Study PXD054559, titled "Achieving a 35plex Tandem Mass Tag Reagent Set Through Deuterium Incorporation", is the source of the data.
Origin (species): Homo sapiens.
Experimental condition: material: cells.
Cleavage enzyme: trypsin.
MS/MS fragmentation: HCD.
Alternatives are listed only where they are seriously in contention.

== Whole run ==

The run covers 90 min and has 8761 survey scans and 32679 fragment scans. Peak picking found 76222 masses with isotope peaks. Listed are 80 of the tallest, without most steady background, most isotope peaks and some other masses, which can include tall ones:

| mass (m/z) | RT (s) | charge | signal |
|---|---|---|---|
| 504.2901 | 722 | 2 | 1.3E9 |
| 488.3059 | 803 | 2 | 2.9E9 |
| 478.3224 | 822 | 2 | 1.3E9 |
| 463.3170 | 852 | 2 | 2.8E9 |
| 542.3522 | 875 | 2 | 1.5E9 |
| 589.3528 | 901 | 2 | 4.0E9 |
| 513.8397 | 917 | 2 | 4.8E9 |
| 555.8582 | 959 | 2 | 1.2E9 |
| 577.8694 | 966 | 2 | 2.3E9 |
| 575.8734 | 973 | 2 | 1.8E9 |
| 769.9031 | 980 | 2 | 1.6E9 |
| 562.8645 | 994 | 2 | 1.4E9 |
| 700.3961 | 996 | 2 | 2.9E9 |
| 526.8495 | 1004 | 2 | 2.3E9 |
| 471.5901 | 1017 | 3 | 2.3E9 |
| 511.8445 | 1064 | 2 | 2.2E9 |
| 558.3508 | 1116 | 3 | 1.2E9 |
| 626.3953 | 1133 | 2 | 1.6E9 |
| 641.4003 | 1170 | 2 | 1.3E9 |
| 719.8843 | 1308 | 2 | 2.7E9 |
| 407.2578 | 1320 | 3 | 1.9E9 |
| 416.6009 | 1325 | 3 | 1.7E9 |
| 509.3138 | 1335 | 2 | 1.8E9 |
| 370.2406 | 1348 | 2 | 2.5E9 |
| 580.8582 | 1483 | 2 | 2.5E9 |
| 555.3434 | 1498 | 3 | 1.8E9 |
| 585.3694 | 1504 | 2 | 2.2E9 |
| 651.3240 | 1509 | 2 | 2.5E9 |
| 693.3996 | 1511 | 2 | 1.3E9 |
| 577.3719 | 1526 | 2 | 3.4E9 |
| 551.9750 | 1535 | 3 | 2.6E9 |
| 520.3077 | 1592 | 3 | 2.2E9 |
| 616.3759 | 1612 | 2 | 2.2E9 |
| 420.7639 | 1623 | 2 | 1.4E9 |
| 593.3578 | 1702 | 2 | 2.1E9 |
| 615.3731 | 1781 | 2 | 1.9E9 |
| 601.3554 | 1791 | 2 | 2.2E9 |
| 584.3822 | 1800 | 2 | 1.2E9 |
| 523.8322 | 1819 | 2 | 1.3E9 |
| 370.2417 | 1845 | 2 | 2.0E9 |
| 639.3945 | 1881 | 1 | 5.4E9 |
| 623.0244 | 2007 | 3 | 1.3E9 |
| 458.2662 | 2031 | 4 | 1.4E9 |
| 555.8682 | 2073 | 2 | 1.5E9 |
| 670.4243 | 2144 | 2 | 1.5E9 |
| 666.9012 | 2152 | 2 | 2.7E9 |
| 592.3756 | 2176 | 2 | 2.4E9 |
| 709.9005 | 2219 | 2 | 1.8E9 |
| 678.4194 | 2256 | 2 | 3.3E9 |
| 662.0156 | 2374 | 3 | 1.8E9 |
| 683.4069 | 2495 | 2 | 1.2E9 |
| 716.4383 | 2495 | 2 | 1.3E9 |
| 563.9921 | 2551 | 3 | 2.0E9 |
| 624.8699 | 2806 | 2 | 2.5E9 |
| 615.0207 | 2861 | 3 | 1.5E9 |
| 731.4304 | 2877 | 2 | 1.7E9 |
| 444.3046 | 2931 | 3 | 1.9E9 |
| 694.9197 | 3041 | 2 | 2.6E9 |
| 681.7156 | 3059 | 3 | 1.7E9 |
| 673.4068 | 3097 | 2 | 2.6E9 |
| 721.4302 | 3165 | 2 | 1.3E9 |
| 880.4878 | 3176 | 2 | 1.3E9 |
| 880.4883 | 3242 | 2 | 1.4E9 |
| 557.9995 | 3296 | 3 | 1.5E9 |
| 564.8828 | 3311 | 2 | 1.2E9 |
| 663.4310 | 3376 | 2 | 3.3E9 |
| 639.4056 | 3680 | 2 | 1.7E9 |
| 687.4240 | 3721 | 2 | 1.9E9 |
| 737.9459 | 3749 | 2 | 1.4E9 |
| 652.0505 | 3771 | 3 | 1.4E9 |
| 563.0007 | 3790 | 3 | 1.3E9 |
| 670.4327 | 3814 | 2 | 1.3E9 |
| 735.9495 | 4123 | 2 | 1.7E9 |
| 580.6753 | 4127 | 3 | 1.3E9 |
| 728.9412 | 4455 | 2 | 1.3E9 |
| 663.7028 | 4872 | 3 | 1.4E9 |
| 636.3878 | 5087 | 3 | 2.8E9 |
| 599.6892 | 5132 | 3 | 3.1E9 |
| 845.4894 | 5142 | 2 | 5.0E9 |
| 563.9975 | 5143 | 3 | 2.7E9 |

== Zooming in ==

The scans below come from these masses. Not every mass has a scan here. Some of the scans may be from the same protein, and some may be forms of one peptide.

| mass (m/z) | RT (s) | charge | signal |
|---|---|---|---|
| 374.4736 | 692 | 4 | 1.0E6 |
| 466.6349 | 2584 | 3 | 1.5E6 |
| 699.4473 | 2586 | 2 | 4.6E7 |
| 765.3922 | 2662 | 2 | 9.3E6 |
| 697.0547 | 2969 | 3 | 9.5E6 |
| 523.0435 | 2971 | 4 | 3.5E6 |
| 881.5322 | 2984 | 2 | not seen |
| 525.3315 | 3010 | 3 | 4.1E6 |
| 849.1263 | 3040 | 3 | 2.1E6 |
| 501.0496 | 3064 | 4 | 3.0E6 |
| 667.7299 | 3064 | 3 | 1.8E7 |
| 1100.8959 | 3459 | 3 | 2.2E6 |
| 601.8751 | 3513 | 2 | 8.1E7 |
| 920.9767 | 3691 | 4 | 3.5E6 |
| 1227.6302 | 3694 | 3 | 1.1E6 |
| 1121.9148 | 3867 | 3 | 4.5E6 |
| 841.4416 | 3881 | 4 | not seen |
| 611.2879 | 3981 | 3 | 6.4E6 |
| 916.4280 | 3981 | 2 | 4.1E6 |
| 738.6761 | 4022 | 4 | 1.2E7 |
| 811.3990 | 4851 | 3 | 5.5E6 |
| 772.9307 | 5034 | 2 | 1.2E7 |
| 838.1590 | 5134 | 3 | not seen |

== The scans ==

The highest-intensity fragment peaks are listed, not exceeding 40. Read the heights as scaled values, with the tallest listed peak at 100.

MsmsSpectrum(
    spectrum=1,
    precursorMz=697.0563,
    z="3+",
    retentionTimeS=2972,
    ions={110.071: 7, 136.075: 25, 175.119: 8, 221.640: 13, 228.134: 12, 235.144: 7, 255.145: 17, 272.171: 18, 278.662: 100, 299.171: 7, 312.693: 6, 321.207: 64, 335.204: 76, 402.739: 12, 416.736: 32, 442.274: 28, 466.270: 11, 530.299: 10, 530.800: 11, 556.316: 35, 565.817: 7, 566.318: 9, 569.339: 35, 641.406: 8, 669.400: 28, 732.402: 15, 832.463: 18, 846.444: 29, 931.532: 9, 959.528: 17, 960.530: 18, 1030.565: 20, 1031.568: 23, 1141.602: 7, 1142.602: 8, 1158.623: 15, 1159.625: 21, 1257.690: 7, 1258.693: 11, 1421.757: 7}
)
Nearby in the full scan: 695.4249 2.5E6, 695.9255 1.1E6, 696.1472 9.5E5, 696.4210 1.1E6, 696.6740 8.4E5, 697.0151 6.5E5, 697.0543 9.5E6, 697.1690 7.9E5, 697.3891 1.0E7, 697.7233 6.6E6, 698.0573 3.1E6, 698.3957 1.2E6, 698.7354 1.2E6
Peaks accounted for: y1 +R 175.12, y2 +P 272.17, y5 +PTV 569.34, y6 +Y 732.40, y7 +N 846.44, y8 +I 959.53, y9 +A 1030.57, y10 +Q 1158.62, y11 +V 1257.69, b1 +(+304.21)-H 442.27, b1^2+ 221.64, b2 +N 556.32, b2^2+ 278.66, b3 +I 669.40, b3^2+ 335.20, b4 +Y 832.46, b4^2+ 416.74, b5 +V 931.53, b5^2+ 466.27, b6^2+ +Q 530.30, b7^2+ +A 565.82, y2-NH3 255.15, y4-NH3^2+ 228.13, y10-NH3 1141.60, a3 641.41, internal VQA 299.17, Imm-H 110.07, Imm-Y 136.08, b6^2+ 13C 530.80, b7^2+ 13C 566.32, y8 13C 960.53, y9 13C 1031.57, y10-NH3 13C 1142.60, y10 13C 1159.63
Peptide candidates:
- (+304.21)-HNIYVQAINYPTVPR: high
Protein: 5-aminolevulinate synthase, non-specific, mitochondrial (ALAS1, P13196)

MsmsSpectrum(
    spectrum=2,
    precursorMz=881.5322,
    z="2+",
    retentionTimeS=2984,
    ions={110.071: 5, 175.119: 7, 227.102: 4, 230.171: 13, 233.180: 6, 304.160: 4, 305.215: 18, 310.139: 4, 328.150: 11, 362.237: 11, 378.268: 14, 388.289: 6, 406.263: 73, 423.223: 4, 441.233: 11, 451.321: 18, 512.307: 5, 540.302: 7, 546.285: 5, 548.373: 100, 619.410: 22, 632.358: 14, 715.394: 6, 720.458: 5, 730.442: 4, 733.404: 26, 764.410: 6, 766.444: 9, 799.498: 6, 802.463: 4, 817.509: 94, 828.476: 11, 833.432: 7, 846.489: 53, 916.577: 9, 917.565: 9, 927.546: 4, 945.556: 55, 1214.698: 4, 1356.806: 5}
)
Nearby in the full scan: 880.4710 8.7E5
Peaks accounted for: y1 +K(+304.21) 451.32, y2 +P 548.37, y3 +A 619.41, y4 +T 720.46, y5 +P 817.51, y6 +V 916.58, y10 1356.81, b1 +(+304.21)-T 406.26, b3 +PE 632.36, b4 +T 733.40, b5 +L 846.49, b6 +V 945.56, b9 +PTA 1214.70, y5-H2O 799.50, b4-H2O 715.39, b5-H2O 828.48, b6-H2O 927.55, a1 378.27, a6 917.57, internal PE 227.10, internal PET-H2O 310.14, internal PET 328.15, internal PETL 441.23, internal PETLV 540.30, cleaved tag 305.22
Peptide candidates:
- (+304.21)-TPETLVPTAPK(+304.21): high
Protein: Mediator of DNA damage checkpoint protein 1 (MDC1, Q14676)

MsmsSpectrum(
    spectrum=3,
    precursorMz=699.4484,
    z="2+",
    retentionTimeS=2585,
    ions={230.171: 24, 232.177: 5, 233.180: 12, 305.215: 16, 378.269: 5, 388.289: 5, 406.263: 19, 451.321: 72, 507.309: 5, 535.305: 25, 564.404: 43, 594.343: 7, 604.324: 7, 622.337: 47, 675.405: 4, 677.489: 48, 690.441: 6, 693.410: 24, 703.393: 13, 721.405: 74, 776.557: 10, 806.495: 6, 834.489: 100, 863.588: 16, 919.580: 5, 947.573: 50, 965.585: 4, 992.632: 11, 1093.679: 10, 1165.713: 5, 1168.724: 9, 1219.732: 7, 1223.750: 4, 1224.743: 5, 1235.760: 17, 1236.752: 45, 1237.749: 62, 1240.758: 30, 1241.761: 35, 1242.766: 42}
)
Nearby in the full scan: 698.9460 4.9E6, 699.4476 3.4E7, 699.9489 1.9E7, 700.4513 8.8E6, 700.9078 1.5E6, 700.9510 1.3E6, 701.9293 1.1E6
Peaks accounted for: y1 +K(+304.21) 451.32, y2 +I 564.40, y3 +L 677.49, y4 +V 776.56, y5 +S 863.59, y6 +E 992.63, b1 +(+304.21)-T 406.26, b2 +E 535.31, b3 +S 622.34, b4 +V 721.41, b5 +L 834.49, b6 +I 947.57, b3-H2O 604.32, b4-H2O 703.39, a1 378.27, a2 507.31, a3 594.34, a4 693.41, a5 806.50, a6 919.58, p-H2O^2+ 690.44, cleaved tag 305.22
Peptide candidates:
- (+304.21)-TESVLIK(+304.21): high
Protein: Symplekin (SYMPK, Q92797)

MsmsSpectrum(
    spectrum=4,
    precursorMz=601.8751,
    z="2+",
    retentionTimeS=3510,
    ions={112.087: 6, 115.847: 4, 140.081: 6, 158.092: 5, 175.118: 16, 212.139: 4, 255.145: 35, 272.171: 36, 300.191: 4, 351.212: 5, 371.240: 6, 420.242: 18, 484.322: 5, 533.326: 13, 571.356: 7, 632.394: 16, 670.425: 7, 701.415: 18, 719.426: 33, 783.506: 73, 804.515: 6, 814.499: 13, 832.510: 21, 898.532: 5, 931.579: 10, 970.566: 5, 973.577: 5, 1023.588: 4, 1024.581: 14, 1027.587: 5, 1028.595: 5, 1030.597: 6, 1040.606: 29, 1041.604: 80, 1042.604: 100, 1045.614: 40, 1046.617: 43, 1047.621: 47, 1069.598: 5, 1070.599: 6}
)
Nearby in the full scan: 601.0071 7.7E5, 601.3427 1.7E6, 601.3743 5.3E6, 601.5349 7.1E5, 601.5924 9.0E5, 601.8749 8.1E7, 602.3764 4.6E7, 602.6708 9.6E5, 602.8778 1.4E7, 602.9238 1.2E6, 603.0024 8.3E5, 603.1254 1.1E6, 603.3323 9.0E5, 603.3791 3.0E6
Peaks accounted for: y1 +R 175.12, y2 +P 272.17, y3 +V 371.24, y4 +L 484.32, y5 +S 571.36, y6 +V 670.43, y7 +I 783.51, b1 +(+304.21)-D 420.24, b2 +I 533.33, b3 +V 632.39, b4 +S 719.43, b5 +L 832.51, b6 +V 931.58, y1-NH3 158.09, y2-NH3 255.15, b4-H2O 701.42, b5-H2O 814.50, a5 804.52, internal IVS 300.19, Imm-R-NH3 112.09
Peptide candidates:
- (+304.21)-DIVSLVPR: high
Protein: Fatty acid CoA ligase Acsl3 (ACSL3, O95573)

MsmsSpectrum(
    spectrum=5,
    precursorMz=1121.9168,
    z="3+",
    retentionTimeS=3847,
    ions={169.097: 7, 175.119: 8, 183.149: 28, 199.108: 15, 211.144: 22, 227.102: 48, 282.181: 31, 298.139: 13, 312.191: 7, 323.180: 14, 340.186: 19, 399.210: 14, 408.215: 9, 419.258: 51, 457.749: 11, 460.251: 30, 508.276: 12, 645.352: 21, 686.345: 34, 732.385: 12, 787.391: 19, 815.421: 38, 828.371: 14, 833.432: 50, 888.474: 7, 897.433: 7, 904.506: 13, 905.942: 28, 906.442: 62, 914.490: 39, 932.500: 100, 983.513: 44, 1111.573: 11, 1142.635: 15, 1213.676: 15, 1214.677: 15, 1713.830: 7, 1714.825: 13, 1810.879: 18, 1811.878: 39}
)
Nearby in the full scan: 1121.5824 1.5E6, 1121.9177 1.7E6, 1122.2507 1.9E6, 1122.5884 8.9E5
Peaks accounted for: y1 +R 175.12, y4 +PTS 460.25, y6 +PE 686.35, y7 +T 787.39, y9 +PV 983.51, y10 +Q 1111.57, y16 1713.83, y17 +P 1810.88, y17^2+ 905.94, b1 +(+304.21)-N 419.26, b3 +PE 645.35, b4 +S 732.39, b5 +T 833.43, b6 +V 932.50, b8 +PI 1142.64, b9 +A 1213.68, y17-NH3^2+ 897.43, b5-H2O 815.42, b6-H2O 914.49, a6 904.51, internal AP 169.10, internal PI-CO 183.15, internal TP 199.11, internal PI 211.14, internal PE 227.10, internal PIA 282.18, internal APE 298.14, internal PEL 340.19, internal PIAPE 508.28, y17^2+ 13C 906.44, b9 13C 1214.68, y16 13C 1714.83, y17 13C 1811.88
Peptide candidates:
- (+304.21)-NPESTVPIAPELPPSTSTEQPVTPEPTSR as its M+1 isotope: high
Protein: Mediator of DNA damage checkpoint protein 1 (MDC1, Q14676)

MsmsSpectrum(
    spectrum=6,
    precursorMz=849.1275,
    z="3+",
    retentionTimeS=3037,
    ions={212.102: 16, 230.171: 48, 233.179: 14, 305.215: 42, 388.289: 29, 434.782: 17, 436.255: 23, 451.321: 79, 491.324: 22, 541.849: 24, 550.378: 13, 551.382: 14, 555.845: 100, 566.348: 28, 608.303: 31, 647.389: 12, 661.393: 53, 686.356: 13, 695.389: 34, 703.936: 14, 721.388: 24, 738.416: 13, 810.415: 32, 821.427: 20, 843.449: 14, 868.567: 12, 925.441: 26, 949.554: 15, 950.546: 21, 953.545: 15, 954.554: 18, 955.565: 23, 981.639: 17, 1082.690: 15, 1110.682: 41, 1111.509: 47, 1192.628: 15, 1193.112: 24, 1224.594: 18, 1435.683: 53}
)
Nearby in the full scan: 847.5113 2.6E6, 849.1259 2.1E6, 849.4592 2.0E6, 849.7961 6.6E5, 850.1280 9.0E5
Peaks accounted for: y1 +K(+304.21) 451.32, y2 +D 566.35, y3 +E 695.39, y4 +D 810.42, y5 +D 925.44, y7 +GE 1111.51, y8 +L 1224.59, y10 +PN 1435.68, b1 +(+304.21)-M 436.26, b2^2+ +K(+304.21) 434.78, b3 +L 981.64, b3^2+ 491.32, b4 +E 1110.68, b4^2+ 555.85, b6^2+ +PN 661.39, a4 1082.69, p-NH3^3+ 843.45, internal PN 212.10, cleaved tag 305.22
Peptide candidates:
- (+304.21)-MK(+304.21)LEPNLGEDDEDK(+304.21): high
Protein: Symplekin (SYMPK, Q92797)

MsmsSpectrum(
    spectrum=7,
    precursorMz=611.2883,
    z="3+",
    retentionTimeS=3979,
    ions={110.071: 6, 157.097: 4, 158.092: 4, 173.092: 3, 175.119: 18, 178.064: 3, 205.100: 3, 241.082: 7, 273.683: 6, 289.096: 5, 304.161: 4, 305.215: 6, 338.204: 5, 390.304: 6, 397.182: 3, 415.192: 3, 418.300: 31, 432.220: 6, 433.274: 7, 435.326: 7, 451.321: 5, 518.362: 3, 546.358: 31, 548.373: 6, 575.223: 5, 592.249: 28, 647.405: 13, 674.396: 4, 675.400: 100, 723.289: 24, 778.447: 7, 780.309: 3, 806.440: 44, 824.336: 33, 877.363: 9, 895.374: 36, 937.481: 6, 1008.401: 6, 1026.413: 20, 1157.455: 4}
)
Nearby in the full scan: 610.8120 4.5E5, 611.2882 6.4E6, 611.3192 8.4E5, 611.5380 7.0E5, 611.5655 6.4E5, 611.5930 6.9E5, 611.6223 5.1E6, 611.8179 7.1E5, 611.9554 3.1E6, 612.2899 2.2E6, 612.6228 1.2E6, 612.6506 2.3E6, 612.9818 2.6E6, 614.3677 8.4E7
Peaks accounted for: y1 +R 175.12, y2 +E 304.16, y3 +Q 432.22, y4 +C(+57.02) 592.25, y5 +M 723.29, y6 +T 824.34, y7 +A 895.37, y8 +M 1026.41, y9 +M 1157.46, b1 +(+304.21)-L 418.30, b2 +Q 546.36, b3 +E 675.40, b4 +M 806.44, b5 +M 937.48, y1-NH3 158.09, y3-NH3 415.19, y4-NH3 575.22, y7-H2O 877.36, y8-H2O 1008.40, a1 390.30, a2 518.36, a3 647.41, a4 778.45, internal AT 173.09, internal C(+57.02)Q 289.10, cleaved tag 305.22
Peptide candidates:
- (+304.21)-LQEMMATMC(+57.02)QER: high
Protein: tRNA N6-adenosine threonylcarbamoyltransferase (OSGEP, Q9NPF4)

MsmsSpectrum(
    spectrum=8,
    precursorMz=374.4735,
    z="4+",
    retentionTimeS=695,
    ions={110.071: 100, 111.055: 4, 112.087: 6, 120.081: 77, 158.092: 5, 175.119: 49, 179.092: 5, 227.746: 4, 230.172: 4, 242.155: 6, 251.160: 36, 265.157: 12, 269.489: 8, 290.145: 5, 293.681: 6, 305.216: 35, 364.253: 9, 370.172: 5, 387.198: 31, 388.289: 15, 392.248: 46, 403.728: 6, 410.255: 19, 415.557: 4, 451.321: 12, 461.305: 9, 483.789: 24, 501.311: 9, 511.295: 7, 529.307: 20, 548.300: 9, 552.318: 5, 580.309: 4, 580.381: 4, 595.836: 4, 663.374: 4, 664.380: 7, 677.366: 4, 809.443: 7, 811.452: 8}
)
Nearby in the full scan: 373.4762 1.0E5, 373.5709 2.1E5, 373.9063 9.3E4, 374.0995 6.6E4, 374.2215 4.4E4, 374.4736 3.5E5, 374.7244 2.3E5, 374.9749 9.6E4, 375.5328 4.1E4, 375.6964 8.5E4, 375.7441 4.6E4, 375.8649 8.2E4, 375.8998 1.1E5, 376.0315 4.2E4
Peaks accounted for: y1 +R 175.12, y2 +D 290.15, y3 +P 387.20, y4^2+ +K(+304.21) 410.26, y5^2+ +F 483.79, y6^2+ +H 552.32, b1 +(+304.21)-S 392.25, b2 +H 529.31, b2^2+ 265.16, y1-NH3 158.09, y3-NH3 370.17, b2-H2O 511.30, a1 364.25, a2 501.31, internal FK(+304.21) 580.38, Imm-H 110.07, Imm-R-NH3 112.09, Imm-F 120.08, cleaved tag 305.22
Peptide candidates:
- (+304.21)-SHFK(+304.21)PDR: high
Protein: Secernin-3 (SCRN3, Q0VDG4)

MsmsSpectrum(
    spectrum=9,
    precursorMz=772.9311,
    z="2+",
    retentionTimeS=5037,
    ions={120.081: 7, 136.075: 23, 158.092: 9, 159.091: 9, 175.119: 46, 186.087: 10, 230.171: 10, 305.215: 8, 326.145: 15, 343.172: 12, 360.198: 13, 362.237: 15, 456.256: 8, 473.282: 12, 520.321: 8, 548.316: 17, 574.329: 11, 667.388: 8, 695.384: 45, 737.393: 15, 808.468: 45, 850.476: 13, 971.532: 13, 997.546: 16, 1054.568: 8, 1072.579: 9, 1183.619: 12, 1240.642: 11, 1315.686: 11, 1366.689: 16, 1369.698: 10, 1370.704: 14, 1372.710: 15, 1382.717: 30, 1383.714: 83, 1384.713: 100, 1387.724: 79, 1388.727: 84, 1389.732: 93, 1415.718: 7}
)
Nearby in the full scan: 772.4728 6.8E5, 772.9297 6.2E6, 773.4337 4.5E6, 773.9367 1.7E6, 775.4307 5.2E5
Peaks accounted for: y1 +R 175.12, y3 +GQ 360.20, y4 +L 473.28, y5 +T 574.33, y6 +Y 737.39, y7 +L 850.48, y8 +F 997.55, y9 +W 1183.62, b1 +(+304.21)-G 362.24, b2 +W 548.32, b3 +F 695.38, b4 +L 808.47, b5 +Y 971.53, b6 +T 1072.58, y1-NH3 158.09, y3-NH3 343.17, y4-NH3 456.26, b6-H2O 1054.57, a2 520.32, a3 667.39, Imm-F 120.08, Imm-Y 136.08, Imm-W 159.09, cleaved tag 305.22
Peptide candidates:
- (+304.21)-GWFLYTLGQR: high
Protein: Mitochondrial tRNA-specific 2-thiouridylase 1 (TRMU, O75648)

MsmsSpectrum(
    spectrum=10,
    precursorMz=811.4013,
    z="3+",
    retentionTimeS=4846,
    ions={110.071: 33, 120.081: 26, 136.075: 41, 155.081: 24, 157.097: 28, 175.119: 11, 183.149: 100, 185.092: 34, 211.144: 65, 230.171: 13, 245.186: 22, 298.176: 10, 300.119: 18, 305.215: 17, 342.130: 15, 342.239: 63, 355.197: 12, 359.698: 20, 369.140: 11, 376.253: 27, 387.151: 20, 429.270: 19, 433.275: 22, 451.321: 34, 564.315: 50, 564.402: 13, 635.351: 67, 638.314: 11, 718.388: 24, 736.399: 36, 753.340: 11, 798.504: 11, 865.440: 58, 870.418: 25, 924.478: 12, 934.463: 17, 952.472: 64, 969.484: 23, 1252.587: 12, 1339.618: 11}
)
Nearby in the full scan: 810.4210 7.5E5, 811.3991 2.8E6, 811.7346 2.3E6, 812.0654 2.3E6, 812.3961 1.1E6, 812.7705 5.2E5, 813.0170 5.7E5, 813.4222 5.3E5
Peaks accounted for: y2 +LL 245.19, y3 +P 342.24, y4 +S 429.27, b1 +(+304.21)-A 376.25, b2 +G 433.28, b3 +M 564.32, b4 +A 635.35, b5 +T 736.40, b6 +E 865.44, b7 +S 952.47, b5-H2O 718.39, b7-H2O 934.46, a7 924.48, internal GP 155.08, internal SP-CO 157.10, internal PL-CO 183.15, internal SP 185.09, internal PL 211.14, internal LSP 298.18, internal PSD 300.12, internal PED 342.13, internal PGLS 355.20, internal SPSD 387.15, cleaved tag 305.22
Peptide candidates:
- (+304.21)-AGMATESPSDSPEDGPGLSPLL: fairly high
Protein: Mitochondrial tRNA-specific 2-thiouridylase 1 (TRMU, O75648)

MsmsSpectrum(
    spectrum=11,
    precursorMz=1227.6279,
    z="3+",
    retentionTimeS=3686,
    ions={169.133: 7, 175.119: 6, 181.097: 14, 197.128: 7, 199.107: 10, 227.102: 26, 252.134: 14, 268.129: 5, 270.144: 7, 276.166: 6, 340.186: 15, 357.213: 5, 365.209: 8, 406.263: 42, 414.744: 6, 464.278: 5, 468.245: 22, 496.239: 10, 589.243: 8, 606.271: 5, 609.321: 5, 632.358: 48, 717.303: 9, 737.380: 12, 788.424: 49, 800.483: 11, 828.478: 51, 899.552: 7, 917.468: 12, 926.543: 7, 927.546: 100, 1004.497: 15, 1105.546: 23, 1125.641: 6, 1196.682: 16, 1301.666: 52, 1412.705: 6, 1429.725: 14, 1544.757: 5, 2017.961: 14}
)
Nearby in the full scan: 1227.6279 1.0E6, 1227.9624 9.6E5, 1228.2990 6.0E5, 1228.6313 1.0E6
Peaks accounted for: y1 +R 175.12, y2 +T 276.17, y7 788.42, y8 +E 917.47, y9 +S 1004.50, y10 +T 1105.55, y12 +PV 1301.67, y13 +Q 1429.73, y14 +D 1544.76, y19 2017.96, b1 +(+304.21)-T 406.26, b3 +PE 632.36, b5 +PV 828.48, b6 +V 927.55, b8 +PT 1125.64, b9 +A 1196.68, y13-NH3 1412.71, a5 800.48, a6 899.55, internal PV-CO 169.13, internal PT-H2O 181.10, internal PV 197.13, internal PT 199.11, internal PE 227.10, internal PTA-H2O 252.13, internal PTA 270.14, internal PEL 340.19, internal PELQ 468.25, internal PTAPE 496.24, internal PSTSTD 589.24, internal PTAPEL 609.32
Peptide candidates:
- (+304.21)-TPEPVVPTAPELQPSTSTDQPVTSEPTSQVTR: high
Protein: Mediator of DNA damage checkpoint protein 1 (MDC1, Q14676)

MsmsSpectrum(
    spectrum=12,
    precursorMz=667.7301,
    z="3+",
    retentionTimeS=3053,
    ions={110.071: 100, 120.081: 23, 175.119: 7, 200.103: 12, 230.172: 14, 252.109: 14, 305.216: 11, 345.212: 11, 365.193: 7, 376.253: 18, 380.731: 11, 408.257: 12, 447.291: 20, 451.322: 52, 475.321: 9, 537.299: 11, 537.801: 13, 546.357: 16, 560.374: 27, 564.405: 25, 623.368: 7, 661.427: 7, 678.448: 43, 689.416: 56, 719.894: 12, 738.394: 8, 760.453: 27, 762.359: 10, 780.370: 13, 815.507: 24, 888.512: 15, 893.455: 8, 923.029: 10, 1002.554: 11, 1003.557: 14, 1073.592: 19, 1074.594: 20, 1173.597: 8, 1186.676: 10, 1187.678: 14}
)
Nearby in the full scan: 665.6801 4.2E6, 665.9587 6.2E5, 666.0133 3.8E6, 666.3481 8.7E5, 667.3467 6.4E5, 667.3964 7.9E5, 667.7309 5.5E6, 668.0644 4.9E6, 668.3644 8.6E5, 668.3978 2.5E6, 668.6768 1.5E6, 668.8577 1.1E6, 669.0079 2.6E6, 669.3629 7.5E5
Peaks accounted for: y1 +K(+304.21) 451.32, y2 +I 564.41, y3 +N 678.45, y4 +H 815.51, y4^2+ 408.26, b1 +(+304.21)-A 376.25, b2 +A 447.29, b3 +L 560.37, b4 +E 689.42, b5 +A 760.45, b6 +Q 888.51, b7 +N 1002.55, b8 +A 1073.59, b9 +L 1186.68, y3-NH3 661.43, internal AQ 200.10, internal HN 252.11, internal LHN 365.19, Imm-H 110.07, cleaved tag 305.22, b7 13C 1003.56, b8 13C 1074.59, b9 13C 1187.68
Peptide candidates:
- (+304.21)-AALEAQNALHNIK(+304.21): high
Protein: Isoform 3 of CUGBP Elav-like family member 2 (CELF2, O95319-3) (or a close relative)

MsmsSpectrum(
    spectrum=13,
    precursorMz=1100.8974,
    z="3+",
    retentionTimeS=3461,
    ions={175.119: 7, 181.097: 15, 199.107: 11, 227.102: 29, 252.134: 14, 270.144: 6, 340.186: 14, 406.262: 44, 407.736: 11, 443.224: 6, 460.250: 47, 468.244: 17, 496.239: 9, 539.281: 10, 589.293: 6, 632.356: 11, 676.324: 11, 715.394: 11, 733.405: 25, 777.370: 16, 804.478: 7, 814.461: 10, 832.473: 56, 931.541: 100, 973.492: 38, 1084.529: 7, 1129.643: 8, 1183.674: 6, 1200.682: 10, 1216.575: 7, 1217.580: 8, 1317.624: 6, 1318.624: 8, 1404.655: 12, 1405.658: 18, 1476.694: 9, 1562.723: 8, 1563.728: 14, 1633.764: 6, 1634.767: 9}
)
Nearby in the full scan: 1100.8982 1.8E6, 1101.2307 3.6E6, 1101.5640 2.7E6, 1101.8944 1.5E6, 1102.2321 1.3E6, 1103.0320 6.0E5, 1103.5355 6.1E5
Peaks accounted for: y1 +R 175.12, y4 +PTS 460.25, y5 +E 589.29, y6 +S 676.32, y7 +T 777.37, y9 +PV 973.49, y11 +DQ 1216.58, y12 +T 1317.62, y13 +S 1404.66, y15 +SA 1562.72, y16 +A 1633.76, b1 +(+304.21)-T 406.26, b3 +PE 632.36, b4 +T 733.41, b5 +V 832.47, b6 +V 931.54, b8 +PT 1129.64, b9 +A 1200.68, y4-NH3 443.22, y10-NH3 1084.53, b4-H2O 715.39, b5-H2O 814.46, a5 804.48, internal PT-H2O 181.10, internal PT 199.11, internal PE 227.10, internal PTA-H2O 252.13, internal PTA 270.14, internal PEL 340.19, internal PELQ 468.24, internal PTAPE 496.24, internal PELQA 539.28, y11 13C 1217.58, y12 13C 1318.62, y13 13C 1405.66, y15 13C 1563.73, y16 13C 1634.77
Peptide candidates:
- (+304.21)-TPETVVPTAPELQASASTDQPVTSEPTSR: high
Protein: Mediator of DNA damage checkpoint protein 1 (MDC1, Q14676)

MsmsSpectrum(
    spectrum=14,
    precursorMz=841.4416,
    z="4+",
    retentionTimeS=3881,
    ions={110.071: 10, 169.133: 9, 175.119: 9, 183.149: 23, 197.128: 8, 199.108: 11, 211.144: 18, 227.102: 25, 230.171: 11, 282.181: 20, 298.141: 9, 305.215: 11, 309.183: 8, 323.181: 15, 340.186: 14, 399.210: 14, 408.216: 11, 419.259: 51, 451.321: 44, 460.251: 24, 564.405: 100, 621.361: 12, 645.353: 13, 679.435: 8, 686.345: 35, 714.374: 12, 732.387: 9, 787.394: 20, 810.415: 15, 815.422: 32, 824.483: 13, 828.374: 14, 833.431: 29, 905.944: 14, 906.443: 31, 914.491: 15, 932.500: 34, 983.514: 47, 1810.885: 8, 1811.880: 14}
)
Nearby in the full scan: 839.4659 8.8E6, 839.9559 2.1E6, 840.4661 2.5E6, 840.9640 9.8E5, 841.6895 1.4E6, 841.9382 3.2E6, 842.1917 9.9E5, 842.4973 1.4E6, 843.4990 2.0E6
Peaks accounted for: y1 +R 175.12, y4 +PTS 460.25, y6 +PE 686.35, y7 +T 787.39, y9 +PV 983.51, y17 1810.89, y17^2+ 905.94, b1 +(+304.21)-N 419.26, b3 +PE 645.35, b4 +S 732.39, b5 +T 833.43, b6 +V 932.50, b4-H2O 714.37, b5-H2O 815.42, b6-H2O 914.49, internal VP-CO 169.13, internal PI-CO 183.15, internal VP 197.13, internal TP 199.11, internal PI 211.14, internal PE 227.10, internal PIA 282.18, internal APE 298.14, internal PEL 340.19, internal PIAPEL 621.36, cleaved tag 305.22, y17^2+ 13C 906.44, y17 13C 1811.88
Peptide candidates:
- (+304.21)-NPESTVPIAPELPPSTSTEQPVTPEPTSR: fairly high
Protein: Mediator of DNA damage checkpoint protein 1 (MDC1, Q14676)

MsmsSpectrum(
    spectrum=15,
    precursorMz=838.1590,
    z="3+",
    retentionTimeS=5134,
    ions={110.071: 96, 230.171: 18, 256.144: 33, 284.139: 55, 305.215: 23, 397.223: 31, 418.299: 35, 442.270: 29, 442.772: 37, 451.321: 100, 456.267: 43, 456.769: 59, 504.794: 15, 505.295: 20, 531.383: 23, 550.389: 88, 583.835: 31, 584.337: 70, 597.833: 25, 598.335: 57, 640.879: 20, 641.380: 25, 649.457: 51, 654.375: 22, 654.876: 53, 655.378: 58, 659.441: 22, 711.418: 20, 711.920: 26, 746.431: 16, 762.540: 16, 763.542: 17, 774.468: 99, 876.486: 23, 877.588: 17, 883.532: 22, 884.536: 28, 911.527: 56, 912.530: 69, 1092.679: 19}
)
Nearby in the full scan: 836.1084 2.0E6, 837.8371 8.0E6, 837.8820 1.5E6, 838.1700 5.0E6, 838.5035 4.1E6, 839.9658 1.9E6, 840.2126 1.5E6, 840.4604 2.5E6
Peaks accounted for: no ion series assigned
Peptide candidates: unidentified

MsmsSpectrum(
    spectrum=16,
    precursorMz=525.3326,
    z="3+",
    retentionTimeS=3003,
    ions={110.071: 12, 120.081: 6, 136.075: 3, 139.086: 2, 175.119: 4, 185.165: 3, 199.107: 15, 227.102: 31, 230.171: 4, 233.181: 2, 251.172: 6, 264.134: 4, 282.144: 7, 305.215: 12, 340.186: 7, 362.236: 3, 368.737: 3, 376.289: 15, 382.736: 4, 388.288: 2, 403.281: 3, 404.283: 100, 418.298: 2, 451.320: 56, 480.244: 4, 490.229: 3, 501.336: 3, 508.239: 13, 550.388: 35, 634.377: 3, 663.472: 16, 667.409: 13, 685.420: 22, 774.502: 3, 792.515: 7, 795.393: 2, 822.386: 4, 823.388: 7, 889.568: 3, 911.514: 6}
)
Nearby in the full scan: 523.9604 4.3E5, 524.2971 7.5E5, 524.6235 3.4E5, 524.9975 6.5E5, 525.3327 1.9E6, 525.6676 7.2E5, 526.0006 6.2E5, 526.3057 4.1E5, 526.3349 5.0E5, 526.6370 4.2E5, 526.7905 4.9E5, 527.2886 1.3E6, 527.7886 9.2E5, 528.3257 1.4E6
Peaks accounted for: y1 +K(+304.21) 451.32, y2 +V 550.39, y3 +L 663.47, y4 +E 792.52, y5 +P 889.57, b1 +(+304.21)-V 404.28, b2 +P 501.34, b4 +PS 685.42, b6 +PE 911.51, y4-H2O 774.50, b4-H2O 667.41, a1 376.29, internal PE-CO 199.11, internal PE 227.10, internal PPS-H2O 264.13, internal PPS 282.14, internal PEL 340.19, internal PPSPE 508.24, cleaved tag 305.22
Peptide candidates:
- (+304.21)-VPPSPELVK(+304.21): high
Protein: Symplekin (SYMPK, Q92797)

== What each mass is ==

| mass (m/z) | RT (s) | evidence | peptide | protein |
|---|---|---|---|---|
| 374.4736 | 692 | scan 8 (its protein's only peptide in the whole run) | (+304.21)-SHFK(+304.21)PDR | SCRN3 (rests on one peptide) |
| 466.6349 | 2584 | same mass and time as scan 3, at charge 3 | (+304.21)-TESVLIK(+304.21) | SYMPK |
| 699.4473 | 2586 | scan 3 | (+304.21)-TESVLIK(+304.21) | SYMPK |
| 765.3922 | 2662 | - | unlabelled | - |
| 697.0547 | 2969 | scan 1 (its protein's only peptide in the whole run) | (+304.21)-HNIYVQAINYPTVPR | ALAS1 (rests on one peptide) |
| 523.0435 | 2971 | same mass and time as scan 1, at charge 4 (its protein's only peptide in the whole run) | (+304.21)-HNIYVQAINYPTVPR | ALAS1 (rests on one peptide) |
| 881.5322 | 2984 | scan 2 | (+304.21)-TPETLVPTAPK(+304.21) | MDC1 |
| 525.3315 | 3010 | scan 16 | (+304.21)-VPPSPELVK(+304.21) | SYMPK |
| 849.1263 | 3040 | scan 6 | (+304.21)-MK(+304.21)LEPNLGEDDEDK(+304.21) | SYMPK |
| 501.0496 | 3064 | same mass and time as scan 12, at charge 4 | (+304.21)-AALEAQNALHNIK(+304.21) | CELF2 (or a close relative) |
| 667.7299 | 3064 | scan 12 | (+304.21)-AALEAQNALHNIK(+304.21) | CELF2 (or a close relative) |
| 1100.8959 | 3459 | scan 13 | (+304.21)-TPETVVPTAPELQASASTDQPVTSEPTSR | MDC1 |
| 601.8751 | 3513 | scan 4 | (+304.21)-DIVSLVPR | ACSL3 |
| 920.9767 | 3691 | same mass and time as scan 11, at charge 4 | (+304.21)-TPEPVVPTAPELQPSTSTDQPVTSEPTSQVTR | MDC1 |
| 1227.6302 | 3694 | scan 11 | (+304.21)-TPEPVVPTAPELQPSTSTDQPVTSEPTSQVTR | MDC1 |
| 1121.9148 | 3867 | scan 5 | (+304.21)-NPESTVPIAPELPPSTSTEQPVTPEPTSR as its M+1 isotope | MDC1 |
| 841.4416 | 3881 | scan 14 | (+304.21)-NPESTVPIAPELPPSTSTEQPVTPEPTSR | MDC1 |
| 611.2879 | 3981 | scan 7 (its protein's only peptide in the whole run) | (+304.21)-LQEMMATMC(+57.02)QER | OSGEP (rests on one peptide) |
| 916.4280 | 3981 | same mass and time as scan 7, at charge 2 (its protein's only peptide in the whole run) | (+304.21)-LQEMMATMC(+57.02)QER | OSGEP (rests on one peptide) |
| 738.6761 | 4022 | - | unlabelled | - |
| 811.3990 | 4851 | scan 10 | (+304.21)-AGMATESPSDSPEDGPGLSPLL | TRMU |
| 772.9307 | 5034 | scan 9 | (+304.21)-GWFLYTLGQR | TRMU |
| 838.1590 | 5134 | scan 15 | unlabelled | - |

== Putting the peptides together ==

- Scans 2, 5, 11, 13 and 14: 4 peptides of Mediator of DNA damage checkpoint protein 1 (MDC1, Q14676). These scans cover residues 1157-1188, 1362-1390, 1403-1413 and 1485-1513 of its 2089 residues.
- Scans 3, 6 and 16: 3 peptides of Symplekin (SYMPK, Q92797). These scans cover residues 360-373, 484-490 and 867-875 of its 1274 residues.
- Scans 9 and 10: 2 peptides of Mitochondrial tRNA-specific 2-thiouridylase 1 (TRMU, O75648). These scans cover residues 258-267 and 400-421 of its 421 residues.